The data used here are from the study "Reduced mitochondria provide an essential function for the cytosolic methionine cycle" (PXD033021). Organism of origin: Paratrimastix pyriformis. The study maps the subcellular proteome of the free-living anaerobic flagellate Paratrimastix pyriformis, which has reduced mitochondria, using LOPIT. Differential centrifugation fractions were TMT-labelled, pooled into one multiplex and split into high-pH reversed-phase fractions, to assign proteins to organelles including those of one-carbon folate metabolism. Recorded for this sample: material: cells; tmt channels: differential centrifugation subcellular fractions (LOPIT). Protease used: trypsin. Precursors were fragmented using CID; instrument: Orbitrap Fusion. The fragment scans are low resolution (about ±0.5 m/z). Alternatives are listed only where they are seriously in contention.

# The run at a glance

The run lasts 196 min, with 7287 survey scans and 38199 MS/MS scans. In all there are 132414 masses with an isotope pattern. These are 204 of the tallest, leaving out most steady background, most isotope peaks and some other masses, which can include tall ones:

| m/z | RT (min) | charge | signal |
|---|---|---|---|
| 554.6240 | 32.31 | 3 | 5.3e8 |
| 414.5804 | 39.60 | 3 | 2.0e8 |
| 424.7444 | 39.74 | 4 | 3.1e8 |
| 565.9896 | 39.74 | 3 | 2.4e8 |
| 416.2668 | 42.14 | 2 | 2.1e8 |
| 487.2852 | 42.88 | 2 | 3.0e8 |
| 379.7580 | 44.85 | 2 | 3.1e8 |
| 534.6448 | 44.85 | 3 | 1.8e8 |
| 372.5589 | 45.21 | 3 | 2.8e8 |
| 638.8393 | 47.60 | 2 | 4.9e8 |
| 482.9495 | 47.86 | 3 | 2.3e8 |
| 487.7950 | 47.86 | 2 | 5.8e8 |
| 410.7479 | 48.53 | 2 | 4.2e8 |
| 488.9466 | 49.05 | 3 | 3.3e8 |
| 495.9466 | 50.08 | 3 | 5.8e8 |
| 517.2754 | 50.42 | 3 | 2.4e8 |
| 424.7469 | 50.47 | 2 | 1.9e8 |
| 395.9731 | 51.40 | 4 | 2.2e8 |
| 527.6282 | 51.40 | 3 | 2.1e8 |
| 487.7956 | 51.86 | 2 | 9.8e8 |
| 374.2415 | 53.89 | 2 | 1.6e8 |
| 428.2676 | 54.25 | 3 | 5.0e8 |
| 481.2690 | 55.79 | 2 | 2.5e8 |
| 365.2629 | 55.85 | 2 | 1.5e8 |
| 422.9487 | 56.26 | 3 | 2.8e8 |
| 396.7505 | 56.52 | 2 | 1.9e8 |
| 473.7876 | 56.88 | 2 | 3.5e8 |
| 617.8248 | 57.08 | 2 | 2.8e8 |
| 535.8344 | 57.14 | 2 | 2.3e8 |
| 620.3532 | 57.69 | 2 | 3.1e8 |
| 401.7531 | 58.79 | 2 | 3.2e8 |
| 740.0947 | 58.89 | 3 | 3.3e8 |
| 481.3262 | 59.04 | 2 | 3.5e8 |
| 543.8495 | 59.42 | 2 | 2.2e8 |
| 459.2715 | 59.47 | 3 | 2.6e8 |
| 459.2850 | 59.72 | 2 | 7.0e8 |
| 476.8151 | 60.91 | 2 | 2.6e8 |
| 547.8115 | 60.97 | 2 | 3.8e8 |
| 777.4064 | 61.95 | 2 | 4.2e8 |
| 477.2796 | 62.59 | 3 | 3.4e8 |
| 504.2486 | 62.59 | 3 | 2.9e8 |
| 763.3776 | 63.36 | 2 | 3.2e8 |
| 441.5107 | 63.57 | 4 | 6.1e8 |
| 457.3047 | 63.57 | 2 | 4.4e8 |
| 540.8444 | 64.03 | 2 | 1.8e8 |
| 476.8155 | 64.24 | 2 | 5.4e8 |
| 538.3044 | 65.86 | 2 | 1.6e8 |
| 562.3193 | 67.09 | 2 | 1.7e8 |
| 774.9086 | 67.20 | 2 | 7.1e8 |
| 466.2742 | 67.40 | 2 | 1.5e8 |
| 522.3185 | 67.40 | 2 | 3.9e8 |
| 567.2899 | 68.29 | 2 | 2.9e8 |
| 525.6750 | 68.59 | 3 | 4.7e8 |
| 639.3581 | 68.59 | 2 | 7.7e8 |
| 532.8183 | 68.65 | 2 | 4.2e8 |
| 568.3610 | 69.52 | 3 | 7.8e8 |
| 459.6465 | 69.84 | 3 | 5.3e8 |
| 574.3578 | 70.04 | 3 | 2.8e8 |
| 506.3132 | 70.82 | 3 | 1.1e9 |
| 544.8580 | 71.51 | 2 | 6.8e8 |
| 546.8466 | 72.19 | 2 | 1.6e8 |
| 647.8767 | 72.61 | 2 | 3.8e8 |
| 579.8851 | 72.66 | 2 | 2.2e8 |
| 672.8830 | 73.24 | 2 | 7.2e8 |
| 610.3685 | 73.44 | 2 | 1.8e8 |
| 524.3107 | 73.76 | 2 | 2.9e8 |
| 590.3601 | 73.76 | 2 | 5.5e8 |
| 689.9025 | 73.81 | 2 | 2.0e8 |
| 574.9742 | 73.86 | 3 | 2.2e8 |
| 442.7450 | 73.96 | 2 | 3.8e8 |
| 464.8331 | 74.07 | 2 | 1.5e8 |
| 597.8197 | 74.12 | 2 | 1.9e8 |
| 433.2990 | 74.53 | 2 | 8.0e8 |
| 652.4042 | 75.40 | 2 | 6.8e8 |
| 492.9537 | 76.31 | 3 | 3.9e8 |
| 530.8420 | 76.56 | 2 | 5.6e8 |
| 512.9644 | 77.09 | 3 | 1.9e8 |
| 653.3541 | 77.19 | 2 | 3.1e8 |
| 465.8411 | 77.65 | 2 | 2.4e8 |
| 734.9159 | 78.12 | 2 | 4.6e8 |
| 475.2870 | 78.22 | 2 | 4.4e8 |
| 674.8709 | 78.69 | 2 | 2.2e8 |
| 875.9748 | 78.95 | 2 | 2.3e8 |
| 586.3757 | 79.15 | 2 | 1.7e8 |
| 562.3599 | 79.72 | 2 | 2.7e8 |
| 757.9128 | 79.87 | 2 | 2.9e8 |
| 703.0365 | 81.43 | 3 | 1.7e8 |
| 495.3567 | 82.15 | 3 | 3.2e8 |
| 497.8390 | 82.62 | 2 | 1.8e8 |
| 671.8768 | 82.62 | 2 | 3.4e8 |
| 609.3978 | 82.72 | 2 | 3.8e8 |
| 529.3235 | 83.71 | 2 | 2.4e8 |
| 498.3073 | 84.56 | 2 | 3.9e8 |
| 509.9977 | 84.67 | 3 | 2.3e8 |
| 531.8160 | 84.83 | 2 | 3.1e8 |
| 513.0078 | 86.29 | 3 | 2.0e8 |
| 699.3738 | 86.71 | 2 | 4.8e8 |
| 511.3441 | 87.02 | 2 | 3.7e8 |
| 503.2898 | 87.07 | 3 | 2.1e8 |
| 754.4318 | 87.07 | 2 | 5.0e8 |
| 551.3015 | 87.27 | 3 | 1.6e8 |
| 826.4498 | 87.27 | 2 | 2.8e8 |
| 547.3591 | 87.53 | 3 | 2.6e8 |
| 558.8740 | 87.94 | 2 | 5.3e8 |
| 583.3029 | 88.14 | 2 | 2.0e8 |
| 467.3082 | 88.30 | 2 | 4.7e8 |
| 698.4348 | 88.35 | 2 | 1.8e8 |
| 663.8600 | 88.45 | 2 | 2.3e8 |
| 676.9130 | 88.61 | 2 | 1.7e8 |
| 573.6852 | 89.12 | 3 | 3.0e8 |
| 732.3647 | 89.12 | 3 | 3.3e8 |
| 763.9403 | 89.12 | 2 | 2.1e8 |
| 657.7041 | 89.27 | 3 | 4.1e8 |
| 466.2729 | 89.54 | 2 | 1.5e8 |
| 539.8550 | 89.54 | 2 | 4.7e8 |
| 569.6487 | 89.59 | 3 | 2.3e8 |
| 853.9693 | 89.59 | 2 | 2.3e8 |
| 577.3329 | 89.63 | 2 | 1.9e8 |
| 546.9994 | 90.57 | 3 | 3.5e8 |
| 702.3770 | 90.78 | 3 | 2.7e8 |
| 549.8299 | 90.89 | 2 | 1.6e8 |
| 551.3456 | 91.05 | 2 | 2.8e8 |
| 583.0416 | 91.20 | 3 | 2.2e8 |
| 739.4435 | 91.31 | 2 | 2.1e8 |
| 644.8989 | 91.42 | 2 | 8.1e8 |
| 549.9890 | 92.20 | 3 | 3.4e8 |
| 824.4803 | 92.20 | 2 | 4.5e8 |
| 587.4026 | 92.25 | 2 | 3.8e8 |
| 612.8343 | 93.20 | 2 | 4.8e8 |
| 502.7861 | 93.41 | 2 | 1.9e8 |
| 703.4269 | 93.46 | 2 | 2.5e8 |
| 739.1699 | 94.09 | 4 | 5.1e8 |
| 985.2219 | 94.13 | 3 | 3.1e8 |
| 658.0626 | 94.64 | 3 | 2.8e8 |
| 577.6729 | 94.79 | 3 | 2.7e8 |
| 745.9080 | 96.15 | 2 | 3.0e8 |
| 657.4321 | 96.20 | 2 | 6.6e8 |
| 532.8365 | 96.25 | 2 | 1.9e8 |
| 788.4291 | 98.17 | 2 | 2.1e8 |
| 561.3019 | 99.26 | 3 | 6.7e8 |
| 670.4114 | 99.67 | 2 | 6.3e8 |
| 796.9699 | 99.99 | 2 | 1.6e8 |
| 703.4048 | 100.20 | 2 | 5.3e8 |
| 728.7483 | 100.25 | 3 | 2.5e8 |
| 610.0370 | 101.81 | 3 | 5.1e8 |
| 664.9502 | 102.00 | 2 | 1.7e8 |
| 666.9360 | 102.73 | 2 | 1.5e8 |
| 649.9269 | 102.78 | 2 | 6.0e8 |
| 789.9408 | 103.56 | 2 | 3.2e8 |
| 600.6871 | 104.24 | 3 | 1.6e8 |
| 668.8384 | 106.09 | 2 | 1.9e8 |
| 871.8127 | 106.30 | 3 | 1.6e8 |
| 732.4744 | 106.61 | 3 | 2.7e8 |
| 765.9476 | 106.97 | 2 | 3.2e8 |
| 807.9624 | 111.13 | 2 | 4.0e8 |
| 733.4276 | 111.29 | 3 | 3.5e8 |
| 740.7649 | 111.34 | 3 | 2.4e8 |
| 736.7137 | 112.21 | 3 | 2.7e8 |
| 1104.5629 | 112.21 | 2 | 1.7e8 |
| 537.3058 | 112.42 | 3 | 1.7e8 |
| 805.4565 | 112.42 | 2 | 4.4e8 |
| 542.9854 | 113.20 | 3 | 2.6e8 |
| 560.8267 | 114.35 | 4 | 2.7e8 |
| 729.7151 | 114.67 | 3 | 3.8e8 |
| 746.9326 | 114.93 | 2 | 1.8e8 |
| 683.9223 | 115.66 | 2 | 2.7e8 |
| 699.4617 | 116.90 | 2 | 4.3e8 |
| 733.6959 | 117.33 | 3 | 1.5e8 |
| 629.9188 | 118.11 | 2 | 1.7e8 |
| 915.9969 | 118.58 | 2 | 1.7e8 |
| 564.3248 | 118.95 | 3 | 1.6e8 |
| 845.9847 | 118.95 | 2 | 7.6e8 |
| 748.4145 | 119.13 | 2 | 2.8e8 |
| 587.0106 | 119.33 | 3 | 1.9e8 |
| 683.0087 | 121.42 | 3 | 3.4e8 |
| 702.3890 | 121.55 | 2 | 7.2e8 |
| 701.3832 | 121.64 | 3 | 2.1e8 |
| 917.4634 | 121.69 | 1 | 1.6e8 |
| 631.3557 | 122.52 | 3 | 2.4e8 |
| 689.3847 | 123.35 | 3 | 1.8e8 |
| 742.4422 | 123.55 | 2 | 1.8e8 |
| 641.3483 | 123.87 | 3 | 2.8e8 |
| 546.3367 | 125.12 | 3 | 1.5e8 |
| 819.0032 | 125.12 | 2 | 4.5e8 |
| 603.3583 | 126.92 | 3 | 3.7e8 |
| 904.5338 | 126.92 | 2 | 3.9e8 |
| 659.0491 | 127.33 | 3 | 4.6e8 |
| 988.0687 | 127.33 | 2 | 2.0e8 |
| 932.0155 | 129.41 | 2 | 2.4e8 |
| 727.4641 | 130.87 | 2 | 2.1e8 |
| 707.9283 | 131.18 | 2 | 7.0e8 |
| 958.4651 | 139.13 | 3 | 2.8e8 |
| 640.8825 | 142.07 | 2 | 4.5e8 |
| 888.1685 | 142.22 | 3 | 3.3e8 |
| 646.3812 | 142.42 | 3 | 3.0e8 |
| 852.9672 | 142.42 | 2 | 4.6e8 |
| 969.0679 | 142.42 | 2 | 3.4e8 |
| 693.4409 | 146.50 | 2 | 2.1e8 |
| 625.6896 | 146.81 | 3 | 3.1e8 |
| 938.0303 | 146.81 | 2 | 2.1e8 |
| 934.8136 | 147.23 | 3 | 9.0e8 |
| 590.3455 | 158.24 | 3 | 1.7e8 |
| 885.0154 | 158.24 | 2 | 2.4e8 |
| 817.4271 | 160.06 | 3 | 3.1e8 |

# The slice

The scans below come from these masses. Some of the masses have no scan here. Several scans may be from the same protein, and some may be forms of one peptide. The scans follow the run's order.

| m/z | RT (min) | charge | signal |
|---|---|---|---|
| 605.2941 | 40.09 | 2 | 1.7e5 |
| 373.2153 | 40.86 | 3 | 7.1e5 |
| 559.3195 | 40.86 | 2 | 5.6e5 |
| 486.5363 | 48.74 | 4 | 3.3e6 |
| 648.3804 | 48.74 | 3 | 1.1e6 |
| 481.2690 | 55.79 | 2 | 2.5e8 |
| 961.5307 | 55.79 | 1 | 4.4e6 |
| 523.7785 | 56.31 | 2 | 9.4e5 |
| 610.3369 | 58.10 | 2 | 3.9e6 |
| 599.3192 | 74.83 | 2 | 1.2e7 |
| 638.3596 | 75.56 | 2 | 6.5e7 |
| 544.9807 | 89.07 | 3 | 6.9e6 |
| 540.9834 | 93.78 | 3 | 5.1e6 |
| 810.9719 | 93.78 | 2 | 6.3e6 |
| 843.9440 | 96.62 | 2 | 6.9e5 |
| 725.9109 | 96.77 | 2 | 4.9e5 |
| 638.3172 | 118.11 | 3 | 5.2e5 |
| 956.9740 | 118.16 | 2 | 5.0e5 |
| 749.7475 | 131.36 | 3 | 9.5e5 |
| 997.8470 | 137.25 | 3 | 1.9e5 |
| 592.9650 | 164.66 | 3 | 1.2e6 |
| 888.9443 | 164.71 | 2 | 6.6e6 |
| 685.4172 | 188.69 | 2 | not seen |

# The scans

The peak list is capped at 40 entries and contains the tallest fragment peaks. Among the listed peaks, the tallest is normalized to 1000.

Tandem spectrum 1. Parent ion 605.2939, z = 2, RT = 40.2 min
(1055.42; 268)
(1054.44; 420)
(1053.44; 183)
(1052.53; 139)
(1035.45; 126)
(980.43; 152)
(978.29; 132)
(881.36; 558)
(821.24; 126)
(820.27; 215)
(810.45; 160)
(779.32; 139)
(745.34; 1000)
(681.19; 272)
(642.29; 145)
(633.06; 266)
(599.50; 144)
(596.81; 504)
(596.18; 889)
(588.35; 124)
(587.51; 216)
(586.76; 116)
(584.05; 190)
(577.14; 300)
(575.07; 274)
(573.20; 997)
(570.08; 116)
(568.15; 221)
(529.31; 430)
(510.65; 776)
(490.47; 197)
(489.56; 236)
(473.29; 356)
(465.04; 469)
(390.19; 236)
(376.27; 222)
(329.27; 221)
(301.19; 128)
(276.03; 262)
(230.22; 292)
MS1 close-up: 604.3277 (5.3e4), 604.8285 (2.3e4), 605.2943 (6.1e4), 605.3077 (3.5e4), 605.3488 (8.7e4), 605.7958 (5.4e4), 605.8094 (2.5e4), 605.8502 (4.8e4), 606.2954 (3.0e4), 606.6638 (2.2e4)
Annotated peaks: y1 = 376.27; b3 = 465.04; y7 2+ = 510.65; y3 = 577.14; precursor-H2O 2+ = 596.18; b5 = 633.06; y5 = 745.34
Likeliest peptide: (ac)-M(ox)M(ox)QPASNK(tmt), 0.99

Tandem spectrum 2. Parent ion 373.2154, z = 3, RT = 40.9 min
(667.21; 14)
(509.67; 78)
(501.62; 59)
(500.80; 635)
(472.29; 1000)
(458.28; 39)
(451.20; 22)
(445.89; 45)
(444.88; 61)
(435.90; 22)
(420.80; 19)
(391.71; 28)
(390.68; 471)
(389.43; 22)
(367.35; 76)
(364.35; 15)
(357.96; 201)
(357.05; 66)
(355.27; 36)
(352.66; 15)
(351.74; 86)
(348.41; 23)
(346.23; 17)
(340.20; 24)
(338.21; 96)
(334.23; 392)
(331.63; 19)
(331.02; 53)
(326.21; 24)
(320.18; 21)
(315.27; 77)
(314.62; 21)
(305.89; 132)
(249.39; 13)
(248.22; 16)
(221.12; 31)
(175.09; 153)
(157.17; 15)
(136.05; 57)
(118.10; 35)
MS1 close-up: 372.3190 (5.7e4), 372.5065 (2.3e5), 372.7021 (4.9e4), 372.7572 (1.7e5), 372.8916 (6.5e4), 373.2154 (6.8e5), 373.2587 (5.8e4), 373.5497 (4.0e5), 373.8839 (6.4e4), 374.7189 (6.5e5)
Annotated peaks: y1 = 118.10; Imm-Y = 136.05; y2 = 175.09; y3-H2O = 320.18; b4 2+ = 334.23; y3 = 338.21; y7-H2O 2+ = 357.96; b5 2+ = 390.68; y4 = 451.20; b6 2+ = 472.29; b7 2+ = 500.80
Likeliest peptide: (tmt)-RGSHIYGV, 0.98

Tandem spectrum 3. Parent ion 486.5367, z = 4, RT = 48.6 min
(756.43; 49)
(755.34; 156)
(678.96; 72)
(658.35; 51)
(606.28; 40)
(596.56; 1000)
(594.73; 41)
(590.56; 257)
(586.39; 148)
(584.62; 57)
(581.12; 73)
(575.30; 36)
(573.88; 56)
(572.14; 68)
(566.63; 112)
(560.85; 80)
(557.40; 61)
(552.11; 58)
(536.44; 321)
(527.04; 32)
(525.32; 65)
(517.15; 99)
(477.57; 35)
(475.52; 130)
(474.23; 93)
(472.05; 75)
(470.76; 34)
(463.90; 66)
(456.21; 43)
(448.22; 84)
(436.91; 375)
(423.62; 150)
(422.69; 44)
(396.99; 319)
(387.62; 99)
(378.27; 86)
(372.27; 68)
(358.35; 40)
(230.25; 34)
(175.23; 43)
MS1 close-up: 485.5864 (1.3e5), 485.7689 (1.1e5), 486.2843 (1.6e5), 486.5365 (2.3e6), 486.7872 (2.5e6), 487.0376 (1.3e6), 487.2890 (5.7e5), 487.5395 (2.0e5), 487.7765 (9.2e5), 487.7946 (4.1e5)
Annotated peaks: y1 = 175.23; b3 2+ = 372.27; y7 2+ = 378.27; b6 3+ = 396.99; b4 2+ = 436.91; y4 = 448.22; y8 2+ = 456.21; b5 2+ = 517.15; y9 2+ = 536.44; b11 3+ = 566.63; b12 3+ = 590.56; b6 2+ = 594.73; y6 = 658.35; y12 2+ = 678.96; y7 = 755.34; y7 isotope = 756.43
Likeliest peptide: (tmt)-K(tmt)GVEC(cam)RPPLTTAR, 0.99

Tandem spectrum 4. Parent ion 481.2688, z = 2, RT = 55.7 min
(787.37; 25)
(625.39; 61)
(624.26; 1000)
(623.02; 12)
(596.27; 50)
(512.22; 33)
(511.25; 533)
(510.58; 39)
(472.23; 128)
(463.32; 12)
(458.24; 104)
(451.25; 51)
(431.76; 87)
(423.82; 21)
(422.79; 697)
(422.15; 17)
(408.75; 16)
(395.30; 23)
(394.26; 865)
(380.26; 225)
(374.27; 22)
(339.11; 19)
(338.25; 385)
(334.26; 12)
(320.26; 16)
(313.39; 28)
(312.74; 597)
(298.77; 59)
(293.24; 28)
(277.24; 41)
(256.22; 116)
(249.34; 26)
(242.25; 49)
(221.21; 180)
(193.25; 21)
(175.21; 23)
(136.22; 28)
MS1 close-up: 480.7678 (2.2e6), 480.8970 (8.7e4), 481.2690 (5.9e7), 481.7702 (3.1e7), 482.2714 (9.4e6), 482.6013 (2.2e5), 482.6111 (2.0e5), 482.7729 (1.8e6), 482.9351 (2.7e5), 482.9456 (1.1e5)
Relative to scan 2, the neutral mass is about 156.10 Da lighter. Recurring here: that scan's y2 and y4. Shifted by that mass, divided by the ion's charge: that scan's b5 2+ to 312.74 (b4 2+ here), b6 2+ to 394.26 (b5 2+ here), b7 2+ to 422.79 (b6 2+ here).
Annotated peaks: y2 = 175.21; b4 2+ = 312.74; y3 or y6 2+ = 338.25; b2 = 374.27; b5 2+ = 394.26; b6 2+ = 422.79; y4 = 451.25; precursor-H2O 2+ = 472.23; b3 = 511.25; b3 isotope = 512.22; a4 = 596.27; b4 = 624.26; b4 isotope = 625.39; b5 = 787.37
Likeliest peptide: (tmt)-GSHIYGV, 0.99

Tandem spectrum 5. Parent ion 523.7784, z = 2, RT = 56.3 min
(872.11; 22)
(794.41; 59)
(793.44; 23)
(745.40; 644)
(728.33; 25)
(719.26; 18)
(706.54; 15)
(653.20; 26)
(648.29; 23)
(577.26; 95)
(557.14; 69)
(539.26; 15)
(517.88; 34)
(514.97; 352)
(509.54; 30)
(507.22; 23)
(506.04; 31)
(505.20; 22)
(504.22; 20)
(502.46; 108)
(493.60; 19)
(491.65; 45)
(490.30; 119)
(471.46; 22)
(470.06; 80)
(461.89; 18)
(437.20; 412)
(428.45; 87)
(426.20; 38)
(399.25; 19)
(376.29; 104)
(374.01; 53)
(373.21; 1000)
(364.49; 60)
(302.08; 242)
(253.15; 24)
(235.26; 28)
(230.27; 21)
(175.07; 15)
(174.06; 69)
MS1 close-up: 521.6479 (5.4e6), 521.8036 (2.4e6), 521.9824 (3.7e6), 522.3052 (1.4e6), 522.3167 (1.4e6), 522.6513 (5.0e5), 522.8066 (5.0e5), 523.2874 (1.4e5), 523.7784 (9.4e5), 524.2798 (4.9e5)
Compared with scan 1, this peptide measures about 163.03 Da lighter. The peaks in common include that scan's y1, y3 and y5. Shifted by that mass: that scan's b3 to 302.08 (b2 here), b5 to 470.06 (b4 here).
Annotated peaks: b1 = 174.06; b2 = 302.08; y5 2+ = 373.21; y1 = 376.29; y6-H2O 2+ = 428.45; y6 2+ = 437.20; b4 = 470.06; y2 = 490.30; precursor-H2O 2+ = 514.97; b5-H2O = 539.26; b5 = 557.14; y3 = 577.26; y4 = 648.29; b6-H2O = 653.20; y5-NH3 = 728.33; y5 = 745.40
Likeliest peptide: (ac)-MQPASNK(tmt), 0.99

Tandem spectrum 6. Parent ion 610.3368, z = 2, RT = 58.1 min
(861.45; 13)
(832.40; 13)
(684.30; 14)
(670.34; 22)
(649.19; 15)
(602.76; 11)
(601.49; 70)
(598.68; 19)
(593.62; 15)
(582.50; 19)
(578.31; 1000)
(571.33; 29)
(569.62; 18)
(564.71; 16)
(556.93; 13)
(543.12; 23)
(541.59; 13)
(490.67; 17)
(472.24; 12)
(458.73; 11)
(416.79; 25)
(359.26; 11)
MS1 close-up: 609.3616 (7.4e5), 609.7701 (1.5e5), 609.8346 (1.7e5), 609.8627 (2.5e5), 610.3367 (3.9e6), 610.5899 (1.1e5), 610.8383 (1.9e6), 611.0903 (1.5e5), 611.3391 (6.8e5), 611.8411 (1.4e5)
Annotated peaks: b3 = 571.33; precursor-H2O 2+ = 601.49; b4 = 670.34
Likeliest peptide: (tmt)-ELVVGGM(ox)NR, 0.90

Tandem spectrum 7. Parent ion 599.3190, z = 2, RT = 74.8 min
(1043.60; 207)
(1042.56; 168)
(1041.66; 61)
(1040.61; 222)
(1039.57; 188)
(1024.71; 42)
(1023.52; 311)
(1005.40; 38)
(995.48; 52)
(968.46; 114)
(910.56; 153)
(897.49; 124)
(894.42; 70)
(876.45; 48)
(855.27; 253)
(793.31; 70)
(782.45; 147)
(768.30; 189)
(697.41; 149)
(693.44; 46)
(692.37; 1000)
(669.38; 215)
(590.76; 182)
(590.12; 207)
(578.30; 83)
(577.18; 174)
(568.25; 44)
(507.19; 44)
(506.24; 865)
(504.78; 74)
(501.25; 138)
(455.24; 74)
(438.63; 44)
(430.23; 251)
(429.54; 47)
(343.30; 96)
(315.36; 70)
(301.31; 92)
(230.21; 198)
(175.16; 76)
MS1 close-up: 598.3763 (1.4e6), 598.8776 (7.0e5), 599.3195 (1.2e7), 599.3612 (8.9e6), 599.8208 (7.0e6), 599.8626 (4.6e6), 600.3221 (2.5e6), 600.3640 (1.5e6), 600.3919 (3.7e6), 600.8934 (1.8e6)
Annotated peaks: y1 = 175.16; a1 = 315.36; b1 = 343.30; b2 = 430.23; y4 = 506.24; y4 isotope = 507.19; precursor-H2O 2+ = 590.12; b4 = 692.37; b4 isotope = 693.44; y6 = 768.30; b5 = 793.31; y7 = 855.27; b6-H2O = 876.45; b6 = 894.42; a7 = 995.48; b7-H2O = 1005.40; b7 = 1023.52; b7 isotope = 1024.71
Likeliest peptide: (tmt)-ISFDTTER, 0.98

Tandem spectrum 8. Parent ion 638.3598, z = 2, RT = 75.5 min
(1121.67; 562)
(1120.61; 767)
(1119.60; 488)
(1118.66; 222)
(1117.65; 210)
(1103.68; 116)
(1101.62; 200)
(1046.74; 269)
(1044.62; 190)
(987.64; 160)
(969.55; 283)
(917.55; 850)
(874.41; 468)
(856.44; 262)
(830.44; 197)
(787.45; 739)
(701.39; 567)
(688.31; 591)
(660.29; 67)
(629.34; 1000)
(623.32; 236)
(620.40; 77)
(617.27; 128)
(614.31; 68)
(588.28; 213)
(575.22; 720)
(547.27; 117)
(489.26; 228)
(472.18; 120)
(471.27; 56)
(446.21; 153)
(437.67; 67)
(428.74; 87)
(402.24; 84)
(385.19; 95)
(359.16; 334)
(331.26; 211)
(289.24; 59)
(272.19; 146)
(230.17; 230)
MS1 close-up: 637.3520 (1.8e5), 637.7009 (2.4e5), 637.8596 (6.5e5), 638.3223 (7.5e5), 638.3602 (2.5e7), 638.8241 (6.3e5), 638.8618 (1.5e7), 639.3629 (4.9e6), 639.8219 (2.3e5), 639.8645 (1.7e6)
Annotated peaks: y3-NH3 = 272.19; y3 = 289.24; a1 = 331.26; b1 = 359.16; y4-NH3 = 385.19; y4 = 402.24; b2 = 446.21; y5-H2O = 471.27; y5-NH3 = 472.18; y5 = 489.26; a3 = 547.27; b3 = 575.22; y6 = 588.28; precursor-H2O 2+ = 629.34; a4 = 660.29; b4 = 688.31; y7 = 701.39; b5 = 787.45; y8 = 830.44; b6-H2O = 856.44; b6 = 874.41; y9 = 917.55; b7-H2O = 969.55; b7 = 987.64; b8 = 1044.62; b9 = 1101.62
Likeliest peptide: (tmt)-ESEIVSLGGR, 0.99

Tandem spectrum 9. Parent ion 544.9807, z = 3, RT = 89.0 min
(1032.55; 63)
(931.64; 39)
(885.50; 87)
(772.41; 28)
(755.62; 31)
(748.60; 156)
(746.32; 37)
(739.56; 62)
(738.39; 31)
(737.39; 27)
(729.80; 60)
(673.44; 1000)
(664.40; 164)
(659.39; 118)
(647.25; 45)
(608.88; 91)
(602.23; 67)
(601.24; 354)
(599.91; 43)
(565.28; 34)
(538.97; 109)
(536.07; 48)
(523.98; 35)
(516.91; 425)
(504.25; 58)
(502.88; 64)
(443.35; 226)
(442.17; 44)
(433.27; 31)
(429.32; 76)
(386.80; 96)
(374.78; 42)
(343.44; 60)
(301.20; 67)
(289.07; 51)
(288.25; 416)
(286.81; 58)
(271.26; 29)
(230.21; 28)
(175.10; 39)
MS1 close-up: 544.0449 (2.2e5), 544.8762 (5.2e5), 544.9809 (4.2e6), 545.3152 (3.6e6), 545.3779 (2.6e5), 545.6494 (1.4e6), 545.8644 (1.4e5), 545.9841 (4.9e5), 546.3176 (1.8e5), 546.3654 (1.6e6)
Annotated peaks: y1 = 175.10; b3 2+ = 286.81; y2 = 288.25; y5 2+ = 301.20; b4 2+ = 343.44; y6 2+ = 374.78; b5 2+ = 386.80; b2 or b6 2+ = 443.35; y4 = 504.25; b7 2+ = 516.91; precursor-H2O 3+ = 538.97; b8 2+ = 565.28; b9-H2O 2+ = 599.91; y5 = 601.24; y5 isotope = 602.23; b9 2+ = 608.88; b10-H2O 2+ = 664.40; b10 2+ = 673.44; b11 2+ = 729.80; y6 = 748.60; b5 = 772.41; b6 = 885.50; b7 = 1032.55
Likeliest peptide: (tmt)-RGELSIFPSEIR, 0.99

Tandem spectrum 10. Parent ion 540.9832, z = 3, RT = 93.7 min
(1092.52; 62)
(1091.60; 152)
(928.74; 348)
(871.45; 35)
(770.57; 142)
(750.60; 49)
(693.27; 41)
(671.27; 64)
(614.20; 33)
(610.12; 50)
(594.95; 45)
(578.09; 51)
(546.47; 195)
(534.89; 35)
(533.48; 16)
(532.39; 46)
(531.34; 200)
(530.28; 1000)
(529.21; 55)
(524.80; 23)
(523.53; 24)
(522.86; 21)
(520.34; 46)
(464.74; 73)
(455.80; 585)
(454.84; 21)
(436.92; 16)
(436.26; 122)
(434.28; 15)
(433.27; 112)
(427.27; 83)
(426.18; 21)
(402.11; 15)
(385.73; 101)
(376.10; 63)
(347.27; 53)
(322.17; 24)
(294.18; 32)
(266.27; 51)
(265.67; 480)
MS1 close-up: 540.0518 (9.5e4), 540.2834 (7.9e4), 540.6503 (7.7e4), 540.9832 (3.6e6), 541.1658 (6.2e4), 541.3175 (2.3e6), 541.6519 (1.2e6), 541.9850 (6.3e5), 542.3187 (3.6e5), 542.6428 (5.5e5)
Annotated peaks: y3 2+ = 265.67; y4 2+ = 347.27; b6 2+ = 385.73; b2 = 402.11; y6 2+ = 426.18; b7-H2O 2+ = 427.27; y2 = 433.27; y2 isotope = 434.28; b7 2+ = 436.26; b8-H2O 2+ = 455.80; b8 2+ = 464.74; y3 = 530.28; y3 isotope = 531.34; b9 2+ = 546.47; b10 2+ = 594.95; b5 = 671.27; y4 = 693.27; y5 = 750.60; b6 = 770.57; b7 = 871.45; b8 = 928.74; b9 = 1091.60; b9 isotope = 1092.52
Likeliest peptide: (tmt)-GDIVGVTGYPGK(tmt), 0.99

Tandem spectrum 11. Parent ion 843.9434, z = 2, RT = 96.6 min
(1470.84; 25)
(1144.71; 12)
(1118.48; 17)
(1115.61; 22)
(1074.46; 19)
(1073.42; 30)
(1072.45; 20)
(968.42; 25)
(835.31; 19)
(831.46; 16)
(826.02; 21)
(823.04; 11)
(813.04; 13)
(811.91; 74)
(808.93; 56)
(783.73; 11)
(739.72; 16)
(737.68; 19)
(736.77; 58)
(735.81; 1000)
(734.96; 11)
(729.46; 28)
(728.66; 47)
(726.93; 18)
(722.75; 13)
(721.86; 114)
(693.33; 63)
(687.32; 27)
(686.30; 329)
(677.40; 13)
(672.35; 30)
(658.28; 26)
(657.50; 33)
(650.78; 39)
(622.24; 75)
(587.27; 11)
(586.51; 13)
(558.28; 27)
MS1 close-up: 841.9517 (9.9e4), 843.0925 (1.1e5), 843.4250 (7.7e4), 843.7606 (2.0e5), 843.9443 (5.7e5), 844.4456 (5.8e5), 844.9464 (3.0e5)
Annotated peaks: -
Likeliest peptide: none found

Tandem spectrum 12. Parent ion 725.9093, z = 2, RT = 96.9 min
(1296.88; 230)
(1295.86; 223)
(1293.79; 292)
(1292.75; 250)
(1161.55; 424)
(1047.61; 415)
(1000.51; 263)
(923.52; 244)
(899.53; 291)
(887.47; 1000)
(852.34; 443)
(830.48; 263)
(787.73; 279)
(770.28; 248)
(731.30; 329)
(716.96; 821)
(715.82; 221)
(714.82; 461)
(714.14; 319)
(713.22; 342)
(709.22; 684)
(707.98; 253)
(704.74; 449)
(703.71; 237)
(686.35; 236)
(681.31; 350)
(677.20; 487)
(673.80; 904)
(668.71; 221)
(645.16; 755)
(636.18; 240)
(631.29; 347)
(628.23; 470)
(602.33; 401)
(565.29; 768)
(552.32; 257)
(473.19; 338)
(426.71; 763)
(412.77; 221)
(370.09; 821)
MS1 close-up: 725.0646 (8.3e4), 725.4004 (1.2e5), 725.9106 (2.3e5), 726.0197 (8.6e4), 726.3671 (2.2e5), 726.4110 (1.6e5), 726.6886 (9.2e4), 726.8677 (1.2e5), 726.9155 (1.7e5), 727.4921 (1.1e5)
Annotated peaks: y4 = 552.32; y5 = 681.31; precursor-H2O 2+ = 716.96; b5 = 770.28; b6 = 899.53; y7 = 923.52; b7 = 1000.51
Likeliest peptide: (tmt)-GLQIEETLYR, 0.90

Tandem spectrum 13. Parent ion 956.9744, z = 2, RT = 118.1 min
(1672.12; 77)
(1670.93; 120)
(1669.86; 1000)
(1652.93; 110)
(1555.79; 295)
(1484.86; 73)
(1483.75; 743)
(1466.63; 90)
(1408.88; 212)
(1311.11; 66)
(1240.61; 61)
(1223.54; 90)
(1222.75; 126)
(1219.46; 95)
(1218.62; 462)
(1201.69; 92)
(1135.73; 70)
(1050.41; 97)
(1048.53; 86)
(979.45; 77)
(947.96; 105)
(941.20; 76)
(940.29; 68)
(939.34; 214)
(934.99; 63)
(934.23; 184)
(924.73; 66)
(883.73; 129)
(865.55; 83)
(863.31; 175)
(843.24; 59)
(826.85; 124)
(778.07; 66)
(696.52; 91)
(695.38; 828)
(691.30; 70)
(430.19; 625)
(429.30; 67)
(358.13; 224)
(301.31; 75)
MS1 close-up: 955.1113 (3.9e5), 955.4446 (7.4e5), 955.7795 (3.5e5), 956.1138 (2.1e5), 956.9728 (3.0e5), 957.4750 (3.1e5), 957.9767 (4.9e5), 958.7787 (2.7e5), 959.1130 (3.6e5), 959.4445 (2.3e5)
Annotated peaks: b1 = 301.31; y3 = 358.13; b2 = 430.19; y5 = 691.30; b5 = 695.38; b5 isotope = 696.52; b7 = 863.31; y7 = 865.55; b8 = 934.23; precursor-H2O 2+ = 947.96; y8 = 979.45; b9 = 1048.53; y9 = 1050.41; b10 = 1135.73; y11 = 1218.62; y11 isotope = 1219.46; b11 = 1222.75; b12 = 1408.88; y14-NH3 = 1466.63; y14 = 1483.75; y14 isotope = 1484.86; b13 = 1555.79; b14-NH3 = 1652.93; b14 = 1669.86; b14 isotope = 1670.93
Likeliest peptide: (tmt)-AEPPAPAANSSWFNPQ, 0.99

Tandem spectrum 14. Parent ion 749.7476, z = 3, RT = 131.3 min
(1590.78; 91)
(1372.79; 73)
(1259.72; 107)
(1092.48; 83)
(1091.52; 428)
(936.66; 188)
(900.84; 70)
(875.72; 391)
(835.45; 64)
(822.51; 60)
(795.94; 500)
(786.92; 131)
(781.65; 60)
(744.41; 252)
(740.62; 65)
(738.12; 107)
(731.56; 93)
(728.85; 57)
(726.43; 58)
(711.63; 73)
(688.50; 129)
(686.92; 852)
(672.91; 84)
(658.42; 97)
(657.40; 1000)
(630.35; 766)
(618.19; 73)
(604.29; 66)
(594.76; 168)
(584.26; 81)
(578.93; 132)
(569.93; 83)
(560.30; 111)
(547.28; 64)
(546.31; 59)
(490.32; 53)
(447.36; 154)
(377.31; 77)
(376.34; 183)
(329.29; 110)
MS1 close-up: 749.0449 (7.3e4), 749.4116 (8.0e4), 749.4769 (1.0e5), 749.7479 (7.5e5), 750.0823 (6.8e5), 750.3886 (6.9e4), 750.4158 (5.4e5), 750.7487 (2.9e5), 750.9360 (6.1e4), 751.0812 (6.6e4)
Annotated peaks: y4 2+ = 329.29; y1 = 376.34; y2 = 447.36; b7 2+ = 546.31; a3 = 547.28; y3 = 560.30; y9-H2O 2+ = 569.93; y9 2+ = 578.93; b8 2+ = 594.76; b9 2+ = 630.35; y4 = 657.40; y4 isotope = 658.42; b10 2+ = 686.92; b4 = 688.50; y5-H2O = 726.43; y5 = 744.41; b12-H2O 2+ = 786.92; b12 2+ = 795.94; b13-H2O 2+ = 835.45; y6 = 875.72; b14 2+ = 900.84; b15 2+ = 936.66; b7 = 1091.52; b7 isotope = 1092.48; b9 = 1259.72; b10 = 1372.79; b12 = 1590.78
Likeliest peptide: (tmt)-PTFIC(cam)DQPAIMSPLAK(tmt), 0.99

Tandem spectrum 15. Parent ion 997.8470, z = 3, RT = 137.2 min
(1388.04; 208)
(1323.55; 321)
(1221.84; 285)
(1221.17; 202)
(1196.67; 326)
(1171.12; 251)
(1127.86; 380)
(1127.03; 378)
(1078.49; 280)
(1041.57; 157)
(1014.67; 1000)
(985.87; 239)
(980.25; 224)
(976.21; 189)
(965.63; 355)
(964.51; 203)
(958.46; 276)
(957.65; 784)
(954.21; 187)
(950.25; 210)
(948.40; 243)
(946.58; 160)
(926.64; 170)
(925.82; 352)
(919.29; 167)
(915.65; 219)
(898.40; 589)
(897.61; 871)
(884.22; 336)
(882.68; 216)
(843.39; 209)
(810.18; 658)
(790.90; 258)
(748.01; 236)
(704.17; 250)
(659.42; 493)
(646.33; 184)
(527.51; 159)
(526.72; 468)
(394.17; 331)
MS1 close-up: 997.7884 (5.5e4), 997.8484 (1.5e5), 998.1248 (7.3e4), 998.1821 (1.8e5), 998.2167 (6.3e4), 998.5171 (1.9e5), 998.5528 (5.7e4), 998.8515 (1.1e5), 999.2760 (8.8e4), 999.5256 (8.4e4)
Annotated peaks: b3 2+ = 394.17; b6 2+ = 526.72; b9 2+ = 646.33; b10 2+ = 704.17; b12 2+ = 790.90; b13 2+ = 884.22; y10-H2O = 946.58; b14 2+ = 957.65; y10 = 964.51; b15 2+ = 1014.67; y11 = 1078.49; b17 2+ = 1127.03; b19 2+ = 1221.17; b21 2+ = 1323.55
Likeliest peptide: (tmt)-K(tmt)AEPPAPAAN(deam)SSWFNPQSTGFGASL, 0.75; or another sequence or form, 0.25

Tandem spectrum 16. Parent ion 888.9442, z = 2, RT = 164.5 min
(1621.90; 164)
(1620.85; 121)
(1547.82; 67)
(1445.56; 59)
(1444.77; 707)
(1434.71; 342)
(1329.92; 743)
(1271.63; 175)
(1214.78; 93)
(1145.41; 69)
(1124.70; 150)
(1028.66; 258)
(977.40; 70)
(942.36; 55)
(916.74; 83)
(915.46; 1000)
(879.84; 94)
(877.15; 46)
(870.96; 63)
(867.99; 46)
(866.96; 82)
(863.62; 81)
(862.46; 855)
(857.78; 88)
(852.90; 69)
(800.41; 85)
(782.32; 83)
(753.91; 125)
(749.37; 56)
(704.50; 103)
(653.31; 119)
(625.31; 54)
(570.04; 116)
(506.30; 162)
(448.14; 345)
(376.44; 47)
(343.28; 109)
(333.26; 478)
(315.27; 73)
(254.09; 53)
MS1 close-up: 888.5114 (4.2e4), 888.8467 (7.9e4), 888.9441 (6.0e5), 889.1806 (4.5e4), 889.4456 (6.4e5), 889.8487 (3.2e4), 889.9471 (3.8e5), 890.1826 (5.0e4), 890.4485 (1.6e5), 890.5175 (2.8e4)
Annotated peaks: y3 = 333.26; b1 = 343.28; y4 = 448.14; b2 = 506.30; a3 = 625.31; b3 = 653.31; y6 = 749.37; b4-H2O = 782.32; b4 = 800.41; y7 = 862.46; y7 isotope = 863.62; precursor-H2O 2+ = 879.84; b5 = 915.46; y8 = 977.40; b6 = 1028.66; y9 = 1124.70; b7 = 1214.78; y10 = 1271.63; b8 = 1329.92; y11 = 1434.71; b9 = 1444.77
Likeliest peptide: (tmt)-LYFFDLWDDGTR, 0.99

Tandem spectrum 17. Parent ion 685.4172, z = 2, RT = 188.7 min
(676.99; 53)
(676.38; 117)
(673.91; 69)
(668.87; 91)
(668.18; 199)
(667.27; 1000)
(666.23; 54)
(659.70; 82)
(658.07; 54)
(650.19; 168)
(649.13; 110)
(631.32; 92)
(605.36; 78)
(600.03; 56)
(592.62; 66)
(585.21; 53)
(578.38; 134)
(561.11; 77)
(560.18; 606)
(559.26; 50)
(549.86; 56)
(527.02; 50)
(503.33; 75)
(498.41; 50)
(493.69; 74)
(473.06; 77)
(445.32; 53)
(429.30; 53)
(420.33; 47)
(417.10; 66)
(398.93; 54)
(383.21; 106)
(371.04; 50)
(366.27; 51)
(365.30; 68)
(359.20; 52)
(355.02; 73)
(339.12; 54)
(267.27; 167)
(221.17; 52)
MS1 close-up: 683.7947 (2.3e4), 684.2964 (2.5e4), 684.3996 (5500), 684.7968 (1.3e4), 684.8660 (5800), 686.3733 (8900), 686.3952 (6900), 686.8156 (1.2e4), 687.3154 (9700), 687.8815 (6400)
Annotated peaks: -
Likeliest peptide: not identified

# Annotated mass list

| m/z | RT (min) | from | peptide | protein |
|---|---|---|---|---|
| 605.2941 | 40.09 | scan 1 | (ac)-M(ox)M(ox)QPASNK(tmt) | DUF4203 domain-containing protein (A0ABQ8UGZ8) |
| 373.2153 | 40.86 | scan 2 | (tmt)-RGSHIYGV | Ribosomal protein L36A (A0ABQ8UYG6) |
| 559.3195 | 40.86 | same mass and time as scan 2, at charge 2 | (tmt)-RGSHIYGV | Ribosomal protein L36A (A0ABQ8UYG6) |
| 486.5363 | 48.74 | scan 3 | (tmt)-K(tmt)GVEC(cam)RPPLTTAR | Lysine--tRNA ligase (A0ABQ8UMQ7) |
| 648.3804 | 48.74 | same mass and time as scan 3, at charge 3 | (tmt)-K(tmt)GVEC(cam)RPPLTTAR | Lysine--tRNA ligase (A0ABQ8UMQ7) |
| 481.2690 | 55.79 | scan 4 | (tmt)-GSHIYGV | Ribosomal protein L36A (A0ABQ8UYG6) |
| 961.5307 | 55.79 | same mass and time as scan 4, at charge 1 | (tmt)-GSHIYGV | Ribosomal protein L36A (A0ABQ8UYG6) |
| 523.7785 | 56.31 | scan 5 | (ac)-MQPASNK(tmt) | DUF4203 domain-containing protein (A0ABQ8UGZ8) |
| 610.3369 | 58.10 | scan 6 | (tmt)-ELVVGGM(ox)NR | Lysine--tRNA ligase (A0ABQ8UMQ7) |
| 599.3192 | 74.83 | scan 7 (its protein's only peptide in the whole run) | (tmt)-ISFDTTER | U1 small nuclear ribonucleoprotein 70 kDa (A0ABQ8UT90) (rests on one peptide) |
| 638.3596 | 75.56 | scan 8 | (tmt)-ESEIVSLGGR | Lysine--tRNA ligase (A0ABQ8UMQ7) |
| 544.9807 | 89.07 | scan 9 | (tmt)-RGELSIFPSEIR | Lysine--tRNA ligase (A0ABQ8UMQ7) |
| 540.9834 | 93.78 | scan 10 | (tmt)-GDIVGVTGYPGK(tmt) | Lysine--tRNA ligase (A0ABQ8UMQ7) |
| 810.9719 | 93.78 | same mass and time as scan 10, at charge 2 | (tmt)-GDIVGVTGYPGK(tmt) | Lysine--tRNA ligase (A0ABQ8UMQ7) |
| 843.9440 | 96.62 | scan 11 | no label | - |
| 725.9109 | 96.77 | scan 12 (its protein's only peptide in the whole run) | (tmt)-GLQIEETLYR | Piezo non-specific cation channel (A0ABQ8UKK0) (rests on one peptide) |
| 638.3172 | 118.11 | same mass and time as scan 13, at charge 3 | (tmt)-AEPPAPAANSSWFNPQ | DUF4203 domain-containing protein (A0ABQ8UGZ8) |
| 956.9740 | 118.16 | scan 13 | (tmt)-AEPPAPAANSSWFNPQ | DUF4203 domain-containing protein (A0ABQ8UGZ8) |
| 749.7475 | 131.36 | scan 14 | (tmt)-PTFIC(cam)DQPAIMSPLAK(tmt) | Lysine--tRNA ligase (A0ABQ8UMQ7) |
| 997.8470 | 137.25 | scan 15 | (tmt)-K(tmt)AEPPAPAAN(deam)SSWFNPQSTGFGASL (uncertain) | DUF4203 domain-containing protein (A0ABQ8UGZ8), if the peptide is right |
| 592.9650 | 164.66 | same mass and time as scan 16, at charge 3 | (tmt)-LYFFDLWDDGTR | Lysine--tRNA ligase (A0ABQ8UMQ7) |
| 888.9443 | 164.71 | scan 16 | (tmt)-LYFFDLWDDGTR | Lysine--tRNA ligase (A0ABQ8UMQ7) |
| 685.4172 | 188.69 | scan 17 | no label | - |

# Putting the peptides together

- Scans 1, 5 and 13: 3 peptides of DUF4203 domain-containing protein (PAPYR_6830, A0ABQ8UGZ8). These scans cover residues 1-8 and 266-281 of its 289 residues. Scan 15 may belong here too.
- Scans 2 and 4: 2 peptides of Ribosomal protein L36A (PAPYR_417, A0ABQ8UYG6). These scans cover residues 220-227 of its 227 residues.
- Scans 3, 6, 8, 9, 10, 14 and 16: 7 peptides of Lysine--tRNA ligase (PAPYR_3512, A0ABQ8UMQ7). These scans cover residues 132-141, 152-163, 187-198, 201-212, 311-319, 443-455 and 473-488 of its 753 residues.